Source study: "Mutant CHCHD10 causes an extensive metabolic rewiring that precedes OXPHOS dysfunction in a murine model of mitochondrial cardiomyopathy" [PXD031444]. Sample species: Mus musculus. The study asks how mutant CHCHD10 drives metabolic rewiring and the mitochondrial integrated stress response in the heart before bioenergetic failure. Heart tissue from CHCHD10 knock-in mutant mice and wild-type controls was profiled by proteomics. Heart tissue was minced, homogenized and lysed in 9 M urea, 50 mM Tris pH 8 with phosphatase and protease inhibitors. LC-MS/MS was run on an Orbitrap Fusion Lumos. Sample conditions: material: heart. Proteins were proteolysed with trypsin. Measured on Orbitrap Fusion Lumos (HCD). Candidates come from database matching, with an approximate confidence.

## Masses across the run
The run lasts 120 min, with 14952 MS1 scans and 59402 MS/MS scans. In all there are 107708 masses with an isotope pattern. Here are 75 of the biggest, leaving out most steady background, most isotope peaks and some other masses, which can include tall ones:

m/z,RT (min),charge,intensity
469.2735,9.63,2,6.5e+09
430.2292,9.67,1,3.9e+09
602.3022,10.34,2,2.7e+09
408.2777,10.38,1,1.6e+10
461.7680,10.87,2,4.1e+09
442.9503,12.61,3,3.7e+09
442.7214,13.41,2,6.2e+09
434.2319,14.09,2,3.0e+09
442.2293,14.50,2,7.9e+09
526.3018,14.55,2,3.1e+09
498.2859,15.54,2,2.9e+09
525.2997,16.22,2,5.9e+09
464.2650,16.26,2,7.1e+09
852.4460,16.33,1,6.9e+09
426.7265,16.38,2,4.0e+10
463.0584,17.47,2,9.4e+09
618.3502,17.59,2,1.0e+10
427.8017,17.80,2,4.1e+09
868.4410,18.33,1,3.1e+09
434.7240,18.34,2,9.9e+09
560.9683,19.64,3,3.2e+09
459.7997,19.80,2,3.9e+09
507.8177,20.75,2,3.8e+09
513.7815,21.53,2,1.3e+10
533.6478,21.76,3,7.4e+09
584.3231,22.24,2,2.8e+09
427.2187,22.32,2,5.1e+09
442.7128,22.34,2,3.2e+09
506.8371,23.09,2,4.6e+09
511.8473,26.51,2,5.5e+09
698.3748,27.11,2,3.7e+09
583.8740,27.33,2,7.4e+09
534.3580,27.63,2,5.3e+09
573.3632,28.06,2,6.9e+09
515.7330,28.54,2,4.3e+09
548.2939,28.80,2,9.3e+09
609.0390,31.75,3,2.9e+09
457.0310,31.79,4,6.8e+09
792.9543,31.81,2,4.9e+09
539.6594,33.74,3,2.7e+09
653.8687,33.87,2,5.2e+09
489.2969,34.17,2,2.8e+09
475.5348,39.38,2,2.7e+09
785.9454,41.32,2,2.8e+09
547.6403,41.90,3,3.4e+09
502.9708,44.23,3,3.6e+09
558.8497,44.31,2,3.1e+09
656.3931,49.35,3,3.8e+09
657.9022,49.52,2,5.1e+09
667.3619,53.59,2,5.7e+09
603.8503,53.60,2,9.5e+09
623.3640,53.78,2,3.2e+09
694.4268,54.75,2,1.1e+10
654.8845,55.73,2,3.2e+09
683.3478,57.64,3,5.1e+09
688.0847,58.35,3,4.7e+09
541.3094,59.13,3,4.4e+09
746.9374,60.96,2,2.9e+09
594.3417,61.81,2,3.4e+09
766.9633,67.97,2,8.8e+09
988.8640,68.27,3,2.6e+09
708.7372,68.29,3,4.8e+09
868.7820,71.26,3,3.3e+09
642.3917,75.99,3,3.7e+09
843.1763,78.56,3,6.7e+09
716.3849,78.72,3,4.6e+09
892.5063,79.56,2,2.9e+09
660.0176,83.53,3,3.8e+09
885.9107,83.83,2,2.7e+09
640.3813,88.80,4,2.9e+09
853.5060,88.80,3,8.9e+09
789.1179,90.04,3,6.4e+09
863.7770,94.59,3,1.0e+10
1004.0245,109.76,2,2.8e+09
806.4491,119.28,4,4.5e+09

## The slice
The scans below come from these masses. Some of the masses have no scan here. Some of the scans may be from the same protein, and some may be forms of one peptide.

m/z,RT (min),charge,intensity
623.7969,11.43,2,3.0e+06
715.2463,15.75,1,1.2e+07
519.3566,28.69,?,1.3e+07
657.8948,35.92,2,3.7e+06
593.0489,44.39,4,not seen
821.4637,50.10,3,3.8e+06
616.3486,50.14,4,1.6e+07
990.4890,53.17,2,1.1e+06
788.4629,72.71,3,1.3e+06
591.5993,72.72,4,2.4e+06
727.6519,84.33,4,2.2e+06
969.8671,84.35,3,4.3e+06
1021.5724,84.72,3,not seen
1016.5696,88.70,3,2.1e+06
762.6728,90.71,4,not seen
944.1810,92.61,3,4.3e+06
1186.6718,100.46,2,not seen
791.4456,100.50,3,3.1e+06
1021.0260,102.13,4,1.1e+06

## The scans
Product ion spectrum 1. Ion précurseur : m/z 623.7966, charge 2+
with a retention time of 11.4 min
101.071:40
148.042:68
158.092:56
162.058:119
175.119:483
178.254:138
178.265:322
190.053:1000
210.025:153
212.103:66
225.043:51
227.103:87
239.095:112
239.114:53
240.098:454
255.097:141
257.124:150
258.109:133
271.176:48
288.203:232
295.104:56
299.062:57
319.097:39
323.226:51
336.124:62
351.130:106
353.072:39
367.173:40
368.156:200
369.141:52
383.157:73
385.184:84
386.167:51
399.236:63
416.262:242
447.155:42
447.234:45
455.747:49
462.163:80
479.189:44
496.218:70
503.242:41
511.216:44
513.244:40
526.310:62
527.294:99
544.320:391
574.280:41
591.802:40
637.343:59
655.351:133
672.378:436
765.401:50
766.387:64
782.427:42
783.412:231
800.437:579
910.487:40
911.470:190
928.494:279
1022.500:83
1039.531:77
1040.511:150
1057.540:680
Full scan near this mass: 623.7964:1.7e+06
Explained peaks:
Imm-Q: 101.071
y1-NH3: 158.092
a1: 162.058
y1: 175.119
b1: 190.053
int. EQ-H2O: 240.098
b2-CH4SO: 255.097
int. QQ: 257.124
int. EQ: 258.109
y2-NH3: 271.176
y2: 288.203
b2: 319.097
int. EQQ-H2O: 368.156
b3-CH4SO: 383.157
int. QQQ: 385.184
int. EQQ: 386.167
y3-NH3: 399.236
y3: 416.262
b3: 447.155
b4-CH4SO: 511.216
int. QQQQ: 513.244
y4-H2O: 526.310
y4-NH3: 527.294
y4: 544.320
y5-NH3: 655.351
y5: 672.378
y6-NH3: 783.412
y6: 800.437
y7-NH3: 911.470
y7: 928.494
y8-H2O: 1039.531
y8-NH3: 1040.511
y8: 1057.540
Putative IDs: {"[Acetyl]-M[Oxidation]EQQQQQLR": "99%"}
Source protein: Mitochondrial import inner membrane translocase subunit Tim10 B (Timm10b, Q9WV96)

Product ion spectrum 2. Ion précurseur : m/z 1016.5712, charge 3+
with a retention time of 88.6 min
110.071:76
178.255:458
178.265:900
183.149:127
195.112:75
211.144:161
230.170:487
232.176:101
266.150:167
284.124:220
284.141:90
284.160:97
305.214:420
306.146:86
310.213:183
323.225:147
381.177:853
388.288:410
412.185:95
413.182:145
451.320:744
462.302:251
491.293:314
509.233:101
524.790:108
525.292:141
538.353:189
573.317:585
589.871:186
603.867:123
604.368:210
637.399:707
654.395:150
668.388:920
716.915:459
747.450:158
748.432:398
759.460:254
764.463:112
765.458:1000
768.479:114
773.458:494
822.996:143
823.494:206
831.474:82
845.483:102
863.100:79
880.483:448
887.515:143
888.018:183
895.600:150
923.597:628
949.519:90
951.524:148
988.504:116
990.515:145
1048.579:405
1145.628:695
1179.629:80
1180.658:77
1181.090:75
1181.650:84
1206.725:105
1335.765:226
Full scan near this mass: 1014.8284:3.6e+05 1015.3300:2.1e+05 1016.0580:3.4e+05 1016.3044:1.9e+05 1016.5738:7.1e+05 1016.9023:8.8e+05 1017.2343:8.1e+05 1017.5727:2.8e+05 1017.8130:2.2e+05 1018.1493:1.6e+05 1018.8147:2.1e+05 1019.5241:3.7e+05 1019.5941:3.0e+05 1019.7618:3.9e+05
Explained peaks:
int. PL-CO: 183.149
int. PP: 195.112
int. PL: 211.144
int. PPA: 266.150
int. PAN[Deamidated]: 284.124
int. PW: 284.141
cleaved tag: 305.214
int. PLV: 310.213
int. PPAN[Deamidated]: 381.177
int. PAN[Deamidated]Q: 412.185
int. PWE: 413.182
y1: 451.320
b2²⁺: 462.302
b1: 491.293
int. PPAN[Deamidated]Q: 509.233
y6²⁺: 524.790
y6²⁺ iso1: 525.292
y7²⁺: 573.317
b4²⁺: 603.867
y2: 637.399
b5²⁺: 668.388
b6²⁺: 716.915
y3-H2O: 747.450
y3-NH3: 748.432
y3: 765.458
b7²⁺: 773.458
b8²⁺: 822.996
b8²⁺ iso1: 823.494
int. K[TMTpro]PWE: 845.483
y4: 880.483
b9²⁺: 887.515
b9²⁺ iso1: 888.018
a2: 895.600
b2: 923.597
y5: 951.524
y6: 1048.579
y7: 1145.628
b4: 1206.725
b5: 1335.765
Putative IDs: {"[TMTpro]-WK[TMTpro]PWEPLVEEPPAN[Deamidated]QWK[TMTpro]": "99%"}
Source protein: NADH dehydrogenase [ubiquinone] 1 alpha subcomplex subunit 5 (Ndufa5, Q9CPP6)

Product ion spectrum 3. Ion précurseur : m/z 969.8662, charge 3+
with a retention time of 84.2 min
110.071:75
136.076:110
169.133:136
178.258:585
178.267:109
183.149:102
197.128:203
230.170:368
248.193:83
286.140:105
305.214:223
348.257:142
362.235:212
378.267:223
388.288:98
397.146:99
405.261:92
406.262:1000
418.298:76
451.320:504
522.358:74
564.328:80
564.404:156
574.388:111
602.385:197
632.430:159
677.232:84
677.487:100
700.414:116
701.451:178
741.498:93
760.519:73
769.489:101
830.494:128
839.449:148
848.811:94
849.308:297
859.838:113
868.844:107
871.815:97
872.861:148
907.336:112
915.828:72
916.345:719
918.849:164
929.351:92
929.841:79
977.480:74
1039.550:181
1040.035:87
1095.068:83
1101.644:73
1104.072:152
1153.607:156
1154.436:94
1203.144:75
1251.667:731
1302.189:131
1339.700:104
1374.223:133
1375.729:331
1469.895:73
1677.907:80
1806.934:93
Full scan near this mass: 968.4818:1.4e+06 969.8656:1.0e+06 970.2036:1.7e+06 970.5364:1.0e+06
Explained peaks:
int. VEG: 286.140
cleaved tag: 305.214
a1: 378.267
b1: 406.262
y1: 451.320
y2: 522.358
a3: 574.388
b3: 602.385
b4: 701.451
b5: 830.494
y12²⁺: 839.449
y16²⁺: 1039.550
y17-H2O²⁺: 1095.068
b8: 1101.644
y17²⁺: 1104.072
y18²⁺: 1153.607
y19²⁺: 1203.144
y20²⁺: 1251.667
y12: 1677.907
y13: 1806.934
Putative IDs: {"[TMTpro]-TPVVEGLTEGEEEELRAELAK[TMTpro]": "90%"}
Source protein: Tumor protein D54 (Tpd52l2, Q9CYZ2)

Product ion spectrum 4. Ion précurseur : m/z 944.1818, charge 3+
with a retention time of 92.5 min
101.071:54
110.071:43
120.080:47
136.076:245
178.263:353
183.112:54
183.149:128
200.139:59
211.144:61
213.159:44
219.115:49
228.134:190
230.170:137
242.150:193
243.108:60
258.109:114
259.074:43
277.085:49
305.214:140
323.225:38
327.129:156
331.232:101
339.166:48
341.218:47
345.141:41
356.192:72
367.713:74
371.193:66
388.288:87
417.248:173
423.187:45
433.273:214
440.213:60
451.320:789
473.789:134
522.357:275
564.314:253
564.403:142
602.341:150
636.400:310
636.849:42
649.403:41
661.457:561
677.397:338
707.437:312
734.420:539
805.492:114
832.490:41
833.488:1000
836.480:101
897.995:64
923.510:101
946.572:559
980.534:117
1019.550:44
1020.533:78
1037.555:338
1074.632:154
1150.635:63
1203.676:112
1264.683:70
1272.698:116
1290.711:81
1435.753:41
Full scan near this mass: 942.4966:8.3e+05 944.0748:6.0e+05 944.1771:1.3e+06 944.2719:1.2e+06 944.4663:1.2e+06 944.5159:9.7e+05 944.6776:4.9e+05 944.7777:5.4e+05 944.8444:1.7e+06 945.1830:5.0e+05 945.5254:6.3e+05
Explained peaks:
Imm-Q: 101.071
Imm-Y: 136.076
int. LN-CO: 200.139
int. VL: 213.159
int. LN: 228.134
int. LQ: 242.150
int. QE: 258.109
cleaved tag: 305.214
int. QES-H2O: 327.129
int. VLQ: 341.218
int. QES: 345.141
int. LQE: 371.193
b1: 433.273
y1: 451.320
y2: 522.357
b2: 564.314
y3: 636.400
a3: 649.403
b3: 677.397
y4: 707.437
b4: 734.420
a5: 805.492
b5: 833.488
y5: 836.480
y6: 923.510
b6: 946.572
y7: 980.534
y8-H2O: 1019.550
y8-NH3: 1020.533
y8: 1037.555
b7: 1074.632
y9: 1150.635
b8: 1203.676
y10: 1264.683
b9-H2O: 1272.698
b9: 1290.711
b10-H2O: 1435.753
Putative IDs: {"[TMTpro]-QMIGVLQESYLNLGGSEANAK[TMTpro]": "99%"}
Source protein: Transcription termination factor 2, mitochondrial (Mterf2, Q8BKY8)

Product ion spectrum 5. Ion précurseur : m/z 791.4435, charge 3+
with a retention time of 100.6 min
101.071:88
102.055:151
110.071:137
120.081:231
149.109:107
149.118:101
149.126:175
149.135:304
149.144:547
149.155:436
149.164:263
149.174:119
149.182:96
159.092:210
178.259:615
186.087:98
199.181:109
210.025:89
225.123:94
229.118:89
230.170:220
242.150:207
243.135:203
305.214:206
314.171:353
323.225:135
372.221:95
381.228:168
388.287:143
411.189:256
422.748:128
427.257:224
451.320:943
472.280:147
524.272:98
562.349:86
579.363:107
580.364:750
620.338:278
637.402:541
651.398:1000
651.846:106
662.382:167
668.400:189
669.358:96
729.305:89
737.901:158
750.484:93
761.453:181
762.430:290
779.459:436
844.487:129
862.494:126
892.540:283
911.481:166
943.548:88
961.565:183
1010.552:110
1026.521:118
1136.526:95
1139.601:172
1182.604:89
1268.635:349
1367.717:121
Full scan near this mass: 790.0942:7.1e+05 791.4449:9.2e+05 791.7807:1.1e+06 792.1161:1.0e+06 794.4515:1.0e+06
Explained peaks:
Imm-Q: 101.071
Imm-E: 102.055
int. QG: 186.087
b2-H2O: 225.123
int. EV: 229.118
int. LQ: 242.150
b2: 243.135
cleaved tag: 305.214
b3: 314.171
y4-H2O²⁺: 381.228
b4: 427.257
y1: 451.320
y2-H2O: 562.349
y2: 580.364
y3: 651.398
b6: 668.400
y4-H2O: 761.453
y4-NH3: 762.430
y4: 779.459
y5: 892.540
b9: 911.481
b10: 1010.552
b11: 1139.601
b12: 1268.635
b13: 1367.717
Putative IDs: {"LEALLQGGEVEEVILQAEK[TMTpro]": "99%"}
Source protein: NADH dehydrogenase [ubiquinone] 1 alpha subcomplex subunit 5 (Ndufa5, Q9CPP6)

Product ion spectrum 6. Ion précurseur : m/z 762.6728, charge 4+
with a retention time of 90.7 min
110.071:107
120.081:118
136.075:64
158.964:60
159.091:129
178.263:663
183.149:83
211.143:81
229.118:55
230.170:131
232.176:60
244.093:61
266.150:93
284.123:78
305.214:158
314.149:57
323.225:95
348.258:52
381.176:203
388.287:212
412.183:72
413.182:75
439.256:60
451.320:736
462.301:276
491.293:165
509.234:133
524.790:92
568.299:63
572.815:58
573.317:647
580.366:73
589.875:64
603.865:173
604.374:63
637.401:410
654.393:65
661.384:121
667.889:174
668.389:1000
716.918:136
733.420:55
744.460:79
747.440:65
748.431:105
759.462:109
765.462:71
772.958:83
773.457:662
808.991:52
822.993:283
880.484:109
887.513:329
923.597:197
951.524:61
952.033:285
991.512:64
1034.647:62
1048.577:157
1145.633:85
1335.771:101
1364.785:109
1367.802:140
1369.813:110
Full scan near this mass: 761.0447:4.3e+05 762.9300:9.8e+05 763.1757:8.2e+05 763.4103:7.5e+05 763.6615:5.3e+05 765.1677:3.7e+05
Same neutral mass as scan 2, in a different charge state, but 2 min later. Recurring here: scan 2's y2, y3, y4, y5, y6, y6²⁺, y7 and y7²⁺.
Explained peaks:
Imm-W: 159.091
int. PL-CO: 183.149
int. PL: 211.143
int. VE: 229.118
int. N[Deamidated]Q: 244.093
int. PPA: 266.150
int. PAN[Deamidated]: 284.123
cleaved tag: 305.214
int. PPAN[Deamidated]: 381.176
int. PAN[Deamidated]Q: 412.183
int. PWE: 413.182
int. EPLV: 439.256
y1: 451.320
b2²⁺: 462.301
b1: 491.293
int. PPAN[Deamidated]Q: 509.234
y6²⁺: 524.790
int. PLVEE: 568.299
y7²⁺: 573.317
b4²⁺: 603.865
y2: 637.401
b5²⁺: 668.389
b6²⁺: 716.918
y3-NH3: 748.431
y3: 765.462
b7²⁺: 773.457
b8²⁺: 822.993
y4: 880.484
b9²⁺: 887.513
b2: 923.597
y5: 951.524
b10²⁺: 952.033
y6: 1048.577
y7: 1145.633
b5: 1335.771
Putative IDs: {"[TMTpro]-WK[TMTpro]PWEPLVEEPPAN[Deamidated]QWK[TMTpro]": "90%"}
Source protein: NADH dehydrogenase [ubiquinone] 1 alpha subcomplex subunit 5 (Ndufa5, Q9CPP6)

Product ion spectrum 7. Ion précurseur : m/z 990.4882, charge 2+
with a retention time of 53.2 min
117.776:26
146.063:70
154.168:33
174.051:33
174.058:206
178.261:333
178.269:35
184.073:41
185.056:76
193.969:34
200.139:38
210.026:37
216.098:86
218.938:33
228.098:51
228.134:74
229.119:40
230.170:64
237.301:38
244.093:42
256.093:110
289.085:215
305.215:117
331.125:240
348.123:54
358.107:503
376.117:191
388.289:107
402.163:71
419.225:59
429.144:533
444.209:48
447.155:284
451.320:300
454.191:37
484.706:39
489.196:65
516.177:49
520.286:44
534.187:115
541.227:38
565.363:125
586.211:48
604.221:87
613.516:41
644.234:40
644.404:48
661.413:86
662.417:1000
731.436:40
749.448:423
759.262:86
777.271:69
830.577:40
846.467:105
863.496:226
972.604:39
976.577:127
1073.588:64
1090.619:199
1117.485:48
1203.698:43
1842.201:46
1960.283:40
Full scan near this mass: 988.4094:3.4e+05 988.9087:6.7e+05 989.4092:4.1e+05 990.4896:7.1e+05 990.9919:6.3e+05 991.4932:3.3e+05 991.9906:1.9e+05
Explained peaks:
a1: 146.063
b1: 174.058
int. IN-CO: 200.139
int. SQ: 216.098
int. IN: 228.134
int. DI: 229.119
int. QD: 244.093
b2: 289.085
cleaved tag: 305.215
int. SQD: 331.125
a3: 348.123
b3-H2O: 358.107
b3: 376.117
int. ASQD: 402.163
b4-H2O: 429.144
int. SQDI: 444.209
b4: 447.155
y1: 451.320
b5-H2O: 516.177
b5: 534.187
y2: 565.363
b6-H2O: 644.234
y3-H2O: 644.404
y3: 662.417
y4-H2O: 731.436
y4: 749.448
b7-H2O: 759.262
b7: 777.271
y5-NH3: 846.467
y5: 863.496
y6: 976.577
y7-NH3: 1073.588
y7: 1090.619
b10: 1117.485
y8: 1203.698
Putative IDs: {"[Acetyl]-MDSASQDINLNSPNK[TMTpro]": "99%"}
Source protein: Tumor protein D54 (Tpd52l2, Q9CYZ2)

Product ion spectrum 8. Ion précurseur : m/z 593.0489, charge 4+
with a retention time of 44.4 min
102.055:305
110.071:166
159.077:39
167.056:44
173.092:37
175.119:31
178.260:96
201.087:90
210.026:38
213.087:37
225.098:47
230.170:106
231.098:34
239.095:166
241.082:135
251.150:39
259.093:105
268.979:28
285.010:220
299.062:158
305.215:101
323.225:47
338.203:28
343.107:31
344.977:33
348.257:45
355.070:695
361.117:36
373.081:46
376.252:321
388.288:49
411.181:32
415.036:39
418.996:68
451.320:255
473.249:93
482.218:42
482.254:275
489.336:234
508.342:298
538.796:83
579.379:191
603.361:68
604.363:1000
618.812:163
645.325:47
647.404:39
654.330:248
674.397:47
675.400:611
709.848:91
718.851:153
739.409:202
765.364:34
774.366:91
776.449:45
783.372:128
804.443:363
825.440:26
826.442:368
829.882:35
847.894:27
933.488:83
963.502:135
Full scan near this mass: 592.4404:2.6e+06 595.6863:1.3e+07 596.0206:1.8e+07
Explained peaks:
Imm-E: 102.055
Imm-H: 110.071
int. AE-CO: 173.092
int. AE: 201.087
int. HS: 225.098
int. EE-CO: 231.098
int. EE-H2O: 241.082
int. LH: 251.150
int. EE: 259.093
cleaved tag: 305.215
int. EAC[Carbamidomethyl]-H2O: 343.107
a1: 348.257
int. EAC[Carbamidomethyl]: 361.117
b1: 376.252
int. C[Carbamidomethyl]LH: 411.181
y1: 451.320
y6-H2O²⁺: 473.249
int. AC[Carbamidomethyl]LH: 482.218
y6²⁺: 482.254
b2: 489.336
y2: 508.342
y7²⁺: 538.796
y3: 579.379
b3: 604.363
y8²⁺: 618.812
y9-H2O²⁺: 645.325
a4: 647.404
y9²⁺: 654.330
b4: 675.400
y10-H2O²⁺: 709.848
y10²⁺: 718.851
y4: 739.409
y11-H2O²⁺: 774.366
a5: 776.449
y11²⁺: 783.372
b5: 804.443
y5: 826.442
y12²⁺: 847.894
b6: 933.488
y6: 963.502
Putative IDs: {"[TMTpro]-ALDAEEEAC[Carbamidomethyl]LHSC[Carbamidomethyl]AGK[TMTpro]": "99%"}
Source protein: Mitochondrial import inner membrane translocase subunit Tim10 B (Timm10b, Q9WV96)

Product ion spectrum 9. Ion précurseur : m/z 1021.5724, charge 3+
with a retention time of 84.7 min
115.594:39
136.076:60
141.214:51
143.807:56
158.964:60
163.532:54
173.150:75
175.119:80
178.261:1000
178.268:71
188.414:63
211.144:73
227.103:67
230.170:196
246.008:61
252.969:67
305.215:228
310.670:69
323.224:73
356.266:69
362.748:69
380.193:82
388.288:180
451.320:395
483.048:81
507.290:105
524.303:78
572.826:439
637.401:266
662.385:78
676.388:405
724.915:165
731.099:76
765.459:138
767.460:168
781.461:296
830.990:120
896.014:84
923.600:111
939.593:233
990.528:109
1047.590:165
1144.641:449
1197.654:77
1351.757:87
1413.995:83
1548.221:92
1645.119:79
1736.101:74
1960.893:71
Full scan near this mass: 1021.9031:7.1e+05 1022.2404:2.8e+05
Against scan 2, this peptide measures about 15.00 Da heavier. The peaks in common include scan 2's y1, y2 and y3.
Explained peaks:
int. PL: 211.144
int. EP: 227.103
cleaved tag: 305.215
int. PPAN: 380.193
y1: 451.320
b1: 507.290
y6²⁺: 524.303
y7²⁺: 572.826
y2: 637.401
b5²⁺: 676.388
b6²⁺: 724.915
y3: 765.459
b7²⁺: 781.461
b8²⁺: 830.990
b2: 939.593
y6: 1047.590
y7: 1144.641
b5: 1351.757
Putative IDs: {"[TMTpro]-W[Oxidation]K[TMTpro]PWEPLVEEPPANQWK[TMTpro]": "70%"}
Source protein: NADH dehydrogenase [ubiquinone] 1 alpha subcomplex subunit 5 (Ndufa5, Q9CPP6), if the peptide is right

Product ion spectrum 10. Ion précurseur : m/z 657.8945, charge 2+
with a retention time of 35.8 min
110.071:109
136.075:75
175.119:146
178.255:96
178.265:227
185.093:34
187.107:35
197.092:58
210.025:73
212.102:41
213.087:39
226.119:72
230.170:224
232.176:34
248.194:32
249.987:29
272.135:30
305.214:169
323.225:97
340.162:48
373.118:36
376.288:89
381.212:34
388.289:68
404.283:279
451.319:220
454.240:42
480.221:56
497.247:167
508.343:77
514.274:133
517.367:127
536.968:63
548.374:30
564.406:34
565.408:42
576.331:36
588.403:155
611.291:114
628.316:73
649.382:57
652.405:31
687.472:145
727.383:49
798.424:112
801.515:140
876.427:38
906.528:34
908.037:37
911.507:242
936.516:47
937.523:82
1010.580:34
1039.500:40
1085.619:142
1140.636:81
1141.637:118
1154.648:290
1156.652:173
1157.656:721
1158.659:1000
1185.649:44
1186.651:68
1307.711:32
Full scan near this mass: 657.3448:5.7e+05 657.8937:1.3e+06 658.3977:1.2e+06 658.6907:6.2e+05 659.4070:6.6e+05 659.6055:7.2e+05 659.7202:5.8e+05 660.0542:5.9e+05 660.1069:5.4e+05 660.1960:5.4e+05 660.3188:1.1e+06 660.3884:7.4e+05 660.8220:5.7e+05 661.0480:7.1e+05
Explained peaks:
y1: 175.119
y2-NH3: 272.135
cleaved tag: 305.214
int. NPQ: 340.162
a1: 376.288
b1: 404.283
y4-NH3: 497.247
y4: 514.274
b2: 517.367
b3: 588.403
y5-NH3: 611.291
y5: 628.316
p-NH3²⁺: 649.382
b4: 687.472
y6: 727.383
y7: 798.424
b5: 801.515
y8: 911.507
Putative IDs: {"[TMTpro]-VLAVNPQNR": "99%"}
Source protein: Peptidyl-prolyl cis-trans isomerase FKBP5 (Fkbp5, Q64378)

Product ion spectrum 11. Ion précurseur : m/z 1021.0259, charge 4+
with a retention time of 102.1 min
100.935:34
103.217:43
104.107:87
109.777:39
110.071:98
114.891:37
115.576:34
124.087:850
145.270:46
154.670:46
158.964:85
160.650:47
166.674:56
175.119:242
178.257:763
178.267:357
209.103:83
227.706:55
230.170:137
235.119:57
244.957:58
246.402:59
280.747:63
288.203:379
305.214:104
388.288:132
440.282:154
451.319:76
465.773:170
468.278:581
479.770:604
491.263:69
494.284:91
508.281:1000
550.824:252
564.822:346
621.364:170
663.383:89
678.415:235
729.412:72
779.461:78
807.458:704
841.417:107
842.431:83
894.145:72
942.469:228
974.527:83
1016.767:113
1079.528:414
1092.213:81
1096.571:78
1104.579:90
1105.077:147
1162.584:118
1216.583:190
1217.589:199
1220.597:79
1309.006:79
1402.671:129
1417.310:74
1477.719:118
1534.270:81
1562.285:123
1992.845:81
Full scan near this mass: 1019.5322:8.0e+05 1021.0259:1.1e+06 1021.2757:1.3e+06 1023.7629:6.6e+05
Explained peaks:
Imm-H: 110.071
y1: 175.119
y2: 288.203
cleaved tag: 305.214
a1: 440.282
b1: 468.278
b3: 678.415
a4: 779.461
b4: 807.458
y6: 841.417
y7: 942.469
y8: 1079.528
Putative IDs: {"[TMTpro]-YPIEHGVVTNWDDM[Oxidation]EK[TMTpro]IWYHTFYNELR as its M+1 isotope": "50%", "[TMTpro]-YPIEHGVVTNWDDMEK[TMTpro]IW[Oxidation]YHTFYNELR as its M+1 isotope": "15%", "[TMTpro]-YPIEHGVVTNW[Oxidation]DDMEK[TMTpro]IWYHTFYNELR as its M+1 isotope": "15%", "[TMTpro]-YPIEH[Oxidation]GVVTNWDDMEK[TMTpro]IWYHTFYNELR as its M+1 isotope": "5%"}
Too few site-determining ions to place the modification firmly.
Source protein: Beta-actin-like protein 2 (Actbl2, Q8BFZ3)

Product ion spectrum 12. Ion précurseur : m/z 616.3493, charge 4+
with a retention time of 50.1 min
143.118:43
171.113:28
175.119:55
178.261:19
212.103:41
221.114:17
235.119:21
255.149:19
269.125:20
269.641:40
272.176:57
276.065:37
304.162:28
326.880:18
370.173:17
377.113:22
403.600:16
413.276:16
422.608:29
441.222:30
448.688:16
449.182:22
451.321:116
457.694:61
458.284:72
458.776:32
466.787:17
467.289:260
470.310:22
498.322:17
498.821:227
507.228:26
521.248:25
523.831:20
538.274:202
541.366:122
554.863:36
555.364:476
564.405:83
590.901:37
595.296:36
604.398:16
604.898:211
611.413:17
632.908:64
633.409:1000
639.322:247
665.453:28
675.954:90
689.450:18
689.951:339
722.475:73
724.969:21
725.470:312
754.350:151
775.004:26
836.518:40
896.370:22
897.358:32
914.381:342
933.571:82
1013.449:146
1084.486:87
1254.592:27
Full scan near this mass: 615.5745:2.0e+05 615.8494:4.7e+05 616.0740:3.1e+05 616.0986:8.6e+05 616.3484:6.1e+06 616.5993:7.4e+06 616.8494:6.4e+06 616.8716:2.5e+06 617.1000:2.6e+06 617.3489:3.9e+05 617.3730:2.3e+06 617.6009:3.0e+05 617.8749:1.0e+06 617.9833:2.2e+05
Explained peaks:
int. GL-CO: 143.118
int. GL: 171.113
y1: 175.119
y3²⁺: 221.114
int. PH: 235.119
y4²⁺: 269.641
int. C[Carbamidomethyl]D: 276.065
y2: 304.162
int. C[Carbamidomethyl]DT: 377.113
y3: 441.222
y7-H2O²⁺: 448.688
y7-NH3²⁺: 449.182
y7²⁺: 457.694
b3²⁺: 470.310
b4²⁺: 498.821
y8²⁺: 507.228
y4-NH3: 521.248
y4: 538.274
b5²⁺: 555.364
b6²⁺: 604.898
b7²⁺: 633.409
y5: 639.322
b8²⁺: 689.951
b9²⁺: 725.470
y6: 754.350
b10²⁺: 775.004
y7-H2O: 896.370
y7-NH3: 897.358
y7: 914.381
y8: 1013.449
y9: 1084.486
y11: 1254.592
Putative IDs: {"[TMTpro]-K[TMTpro]TTGLVGLAVC[Carbamidomethyl]DTPHER": "99%"}
Source protein: NADH dehydrogenase [ubiquinone] 1 alpha subcomplex subunit 5 (Ndufa5, Q9CPP6)

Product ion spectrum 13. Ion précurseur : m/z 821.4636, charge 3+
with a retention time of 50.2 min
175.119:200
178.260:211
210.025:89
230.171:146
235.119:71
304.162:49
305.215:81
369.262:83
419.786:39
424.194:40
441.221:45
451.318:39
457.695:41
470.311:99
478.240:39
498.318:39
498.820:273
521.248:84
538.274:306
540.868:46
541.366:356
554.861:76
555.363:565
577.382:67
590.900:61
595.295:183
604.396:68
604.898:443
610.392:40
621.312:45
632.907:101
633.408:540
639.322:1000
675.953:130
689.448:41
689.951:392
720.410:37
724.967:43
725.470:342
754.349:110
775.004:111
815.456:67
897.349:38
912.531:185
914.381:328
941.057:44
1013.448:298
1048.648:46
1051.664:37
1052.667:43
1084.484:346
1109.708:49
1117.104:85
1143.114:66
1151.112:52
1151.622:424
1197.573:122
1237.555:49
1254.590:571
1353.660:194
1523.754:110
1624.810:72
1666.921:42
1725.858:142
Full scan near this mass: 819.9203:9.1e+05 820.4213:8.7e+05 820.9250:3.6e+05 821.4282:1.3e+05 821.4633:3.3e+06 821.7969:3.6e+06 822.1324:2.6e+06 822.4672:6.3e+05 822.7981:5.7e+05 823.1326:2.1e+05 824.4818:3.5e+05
Same neutral mass as scan 12, in a different charge state and at about the same time. Recurring here: scan 12's y4, y5, y6, y7, y7²⁺, y8, y9 and y11.
Explained peaks:
y1: 175.119
int. PH: 235.119
y2: 304.162
cleaved tag: 305.215
b1²⁺: 369.262
b2²⁺: 419.786
y3-NH3: 424.194
y3: 441.221
y7²⁺: 457.695
b3²⁺: 470.311
b4²⁺: 498.820
y4-NH3: 521.248
y4: 538.274
b5²⁺: 555.363
b6²⁺: 604.898
y5-H2O: 621.312
b7²⁺: 633.408
y5: 639.322
b8²⁺: 689.951
b9²⁺: 725.470
y6: 754.349
b10²⁺: 775.004
p-H2O³⁺: 815.456
y7-NH3: 897.349
b12²⁺: 912.531
y7: 914.381
y8: 1013.448
y9: 1084.484
y10: 1197.573
y11-NH3: 1237.555
y11: 1254.590
y12: 1353.660
y14: 1523.754
y15: 1624.810
y16: 1725.858
Putative IDs: {"[TMTpro]-K[TMTpro]TTGLVGLAVC[Carbamidomethyl]DTPHER": "99%"}
Source protein: NADH dehydrogenase [ubiquinone] 1 alpha subcomplex subunit 5 (Ndufa5, Q9CPP6)

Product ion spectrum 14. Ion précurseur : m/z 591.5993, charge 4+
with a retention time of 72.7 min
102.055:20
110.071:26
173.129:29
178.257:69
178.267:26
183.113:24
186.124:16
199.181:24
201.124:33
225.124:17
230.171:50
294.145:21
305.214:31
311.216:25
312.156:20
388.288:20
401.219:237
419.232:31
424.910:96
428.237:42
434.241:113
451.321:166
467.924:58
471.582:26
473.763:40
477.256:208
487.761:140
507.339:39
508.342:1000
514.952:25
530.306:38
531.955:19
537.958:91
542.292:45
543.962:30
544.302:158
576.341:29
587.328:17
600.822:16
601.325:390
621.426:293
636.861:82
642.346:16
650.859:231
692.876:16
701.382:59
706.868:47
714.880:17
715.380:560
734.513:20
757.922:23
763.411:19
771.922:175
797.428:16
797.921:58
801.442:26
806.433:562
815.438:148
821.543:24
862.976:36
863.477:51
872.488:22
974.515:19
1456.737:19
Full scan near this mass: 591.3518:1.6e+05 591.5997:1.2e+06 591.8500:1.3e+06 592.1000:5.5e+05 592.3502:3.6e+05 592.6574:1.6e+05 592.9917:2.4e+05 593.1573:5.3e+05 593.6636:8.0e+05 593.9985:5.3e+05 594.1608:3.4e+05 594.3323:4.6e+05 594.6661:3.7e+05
Explained peaks:
Imm-E: 102.055
Imm-H: 110.071
int. LS-CO: 173.129
int. LS-H2O: 183.113
int. LS: 201.124
cleaved tag: 305.214
y3²⁺: 311.216
b7³⁺: 401.219
b4²⁺: 419.232
b8³⁺: 434.241
y1: 451.321
b9³⁺: 477.256
b5²⁺: 487.761
y2: 508.342
b10³⁺: 514.952
b11³⁺: 543.962
b6²⁺: 544.302
b2: 576.341
b7²⁺: 601.325
y3: 621.426
b8-NH3²⁺: 642.346
b8²⁺: 650.859
b9-NH3²⁺: 706.868
b9²⁺: 715.380
y4: 734.513
b10-NH3²⁺: 763.411
b10²⁺: 771.922
b11-H2O²⁺: 806.433
b11²⁺: 815.438
y5: 821.543
b12-H2O²⁺: 862.976
b12-H2O²⁺ iso1: 863.477
b5: 974.515
Putative IDs: {"[TMTpro]-RDFNHINVELSLLGK[TMTpro]": "99%"}
Source protein: Large ribosomal subunit protein uL6 (Rpl9, P51410)

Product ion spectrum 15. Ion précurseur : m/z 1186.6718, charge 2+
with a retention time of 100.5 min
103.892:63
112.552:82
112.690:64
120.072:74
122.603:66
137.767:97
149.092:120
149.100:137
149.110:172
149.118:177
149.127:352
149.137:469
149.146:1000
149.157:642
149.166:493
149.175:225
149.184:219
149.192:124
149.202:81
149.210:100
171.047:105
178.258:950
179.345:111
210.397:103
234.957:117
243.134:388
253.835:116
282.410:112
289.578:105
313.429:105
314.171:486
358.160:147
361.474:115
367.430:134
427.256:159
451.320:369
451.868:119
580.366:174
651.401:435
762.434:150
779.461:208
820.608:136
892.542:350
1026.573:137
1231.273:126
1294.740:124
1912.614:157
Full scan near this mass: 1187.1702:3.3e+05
Same neutral mass as scan 5, at another charge and at about the same time. Shared peaks include scan 5's b2, b3, b4, y1, y2, y3, y4 and y5.
Explained peaks:
b2: 243.134
b3: 314.171
int. EVE: 358.160
b4: 427.256
y1: 451.320
y2: 580.366
y3: 651.401
y4-NH3: 762.434
y4: 779.461
y5: 892.542
Putative IDs: {"LEALLQGGEVEEVILQAEK[TMTpro]": "90%"}
Source protein: NADH dehydrogenase [ubiquinone] 1 alpha subcomplex subunit 5 (Ndufa5, Q9CPP6)

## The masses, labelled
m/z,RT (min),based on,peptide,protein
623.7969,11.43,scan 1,[Acetyl]-M[Oxidation]EQQQQQLR,Timm10b
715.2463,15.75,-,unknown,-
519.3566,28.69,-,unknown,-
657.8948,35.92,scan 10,[TMTpro]-VLAVNPQNR,Fkbp5
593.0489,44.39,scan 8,[TMTpro]-ALDAEEEAC[Carbamidomethyl]LHSC[Carbamidomethyl]AGK[TMTpro],Timm10b
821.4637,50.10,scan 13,[TMTpro]-K[TMTpro]TTGLVGLAVC[Carbamidomethyl]DTPHER,Ndufa5
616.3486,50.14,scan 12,[TMTpro]-K[TMTpro]TTGLVGLAVC[Carbamidomethyl]DTPHER,Ndufa5
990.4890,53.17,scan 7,[Acetyl]-MDSASQDINLNSPNK[TMTpro],Tpd52l2
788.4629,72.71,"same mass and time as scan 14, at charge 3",[TMTpro]-RDFNHINVELSLLGK[TMTpro],Rpl9
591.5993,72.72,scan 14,[TMTpro]-RDFNHINVELSLLGK[TMTpro],Rpl9
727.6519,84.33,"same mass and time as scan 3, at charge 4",[TMTpro]-TPVVEGLTEGEEEELRAELAK[TMTpro],Tpd52l2
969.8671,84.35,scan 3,[TMTpro]-TPVVEGLTEGEEEELRAELAK[TMTpro],Tpd52l2
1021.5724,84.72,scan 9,[TMTpro]-W[Oxidation]K[TMTpro]PWEPLVEEPPANQWK[TMTpro] (uncertain),"Ndufa5, if the peptide is right"
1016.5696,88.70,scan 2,[TMTpro]-WK[TMTpro]PWEPLVEEPPAN[Deamidated]QWK[TMTpro],Ndufa5
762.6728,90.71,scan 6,[TMTpro]-WK[TMTpro]PWEPLVEEPPAN[Deamidated]QWK[TMTpro],Ndufa5
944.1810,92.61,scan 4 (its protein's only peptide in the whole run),[TMTpro]-QMIGVLQESYLNLGGSEANAK[TMTpro],Mterf2 (rests on one peptide)
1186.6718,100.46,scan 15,LEALLQGGEVEEVILQAEK[TMTpro],Ndufa5
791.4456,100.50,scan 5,LEALLQGGEVEEVILQAEK[TMTpro],Ndufa5
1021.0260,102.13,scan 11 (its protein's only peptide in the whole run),[TMTpro]-YPIEHGVVTNWDDM[Oxidation]EK[TMTpro]IWYHTFYNELR as its M+1 isotope (site uncertain),Actbl2 (rests on one peptide)

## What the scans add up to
- Scans 1 and 8: 2 peptides of Mitochondrial import inner membrane translocase subunit Tim10 B (Timm10b, Q9WV96). These scans cover residues 1-9 and 37-52 of its 100 residues.
- Scans 2, 5, 6, 12, 13 and 15: 3 peptides of NADH dehydrogenase [ubiquinone] 1 alpha subcomplex subunit 5 (Ndufa5, Q9CPP6). These scans cover residues 7-23, 68-86 and 97-113 of its 116 residues. Scan 9 may belong here too.
- Scans 3 and 7: 2 peptides of Tumor protein D54 (Tpd52l2, Q9CYZ2). These scans cover residues 1-15 and 35-55 of its 220 residues.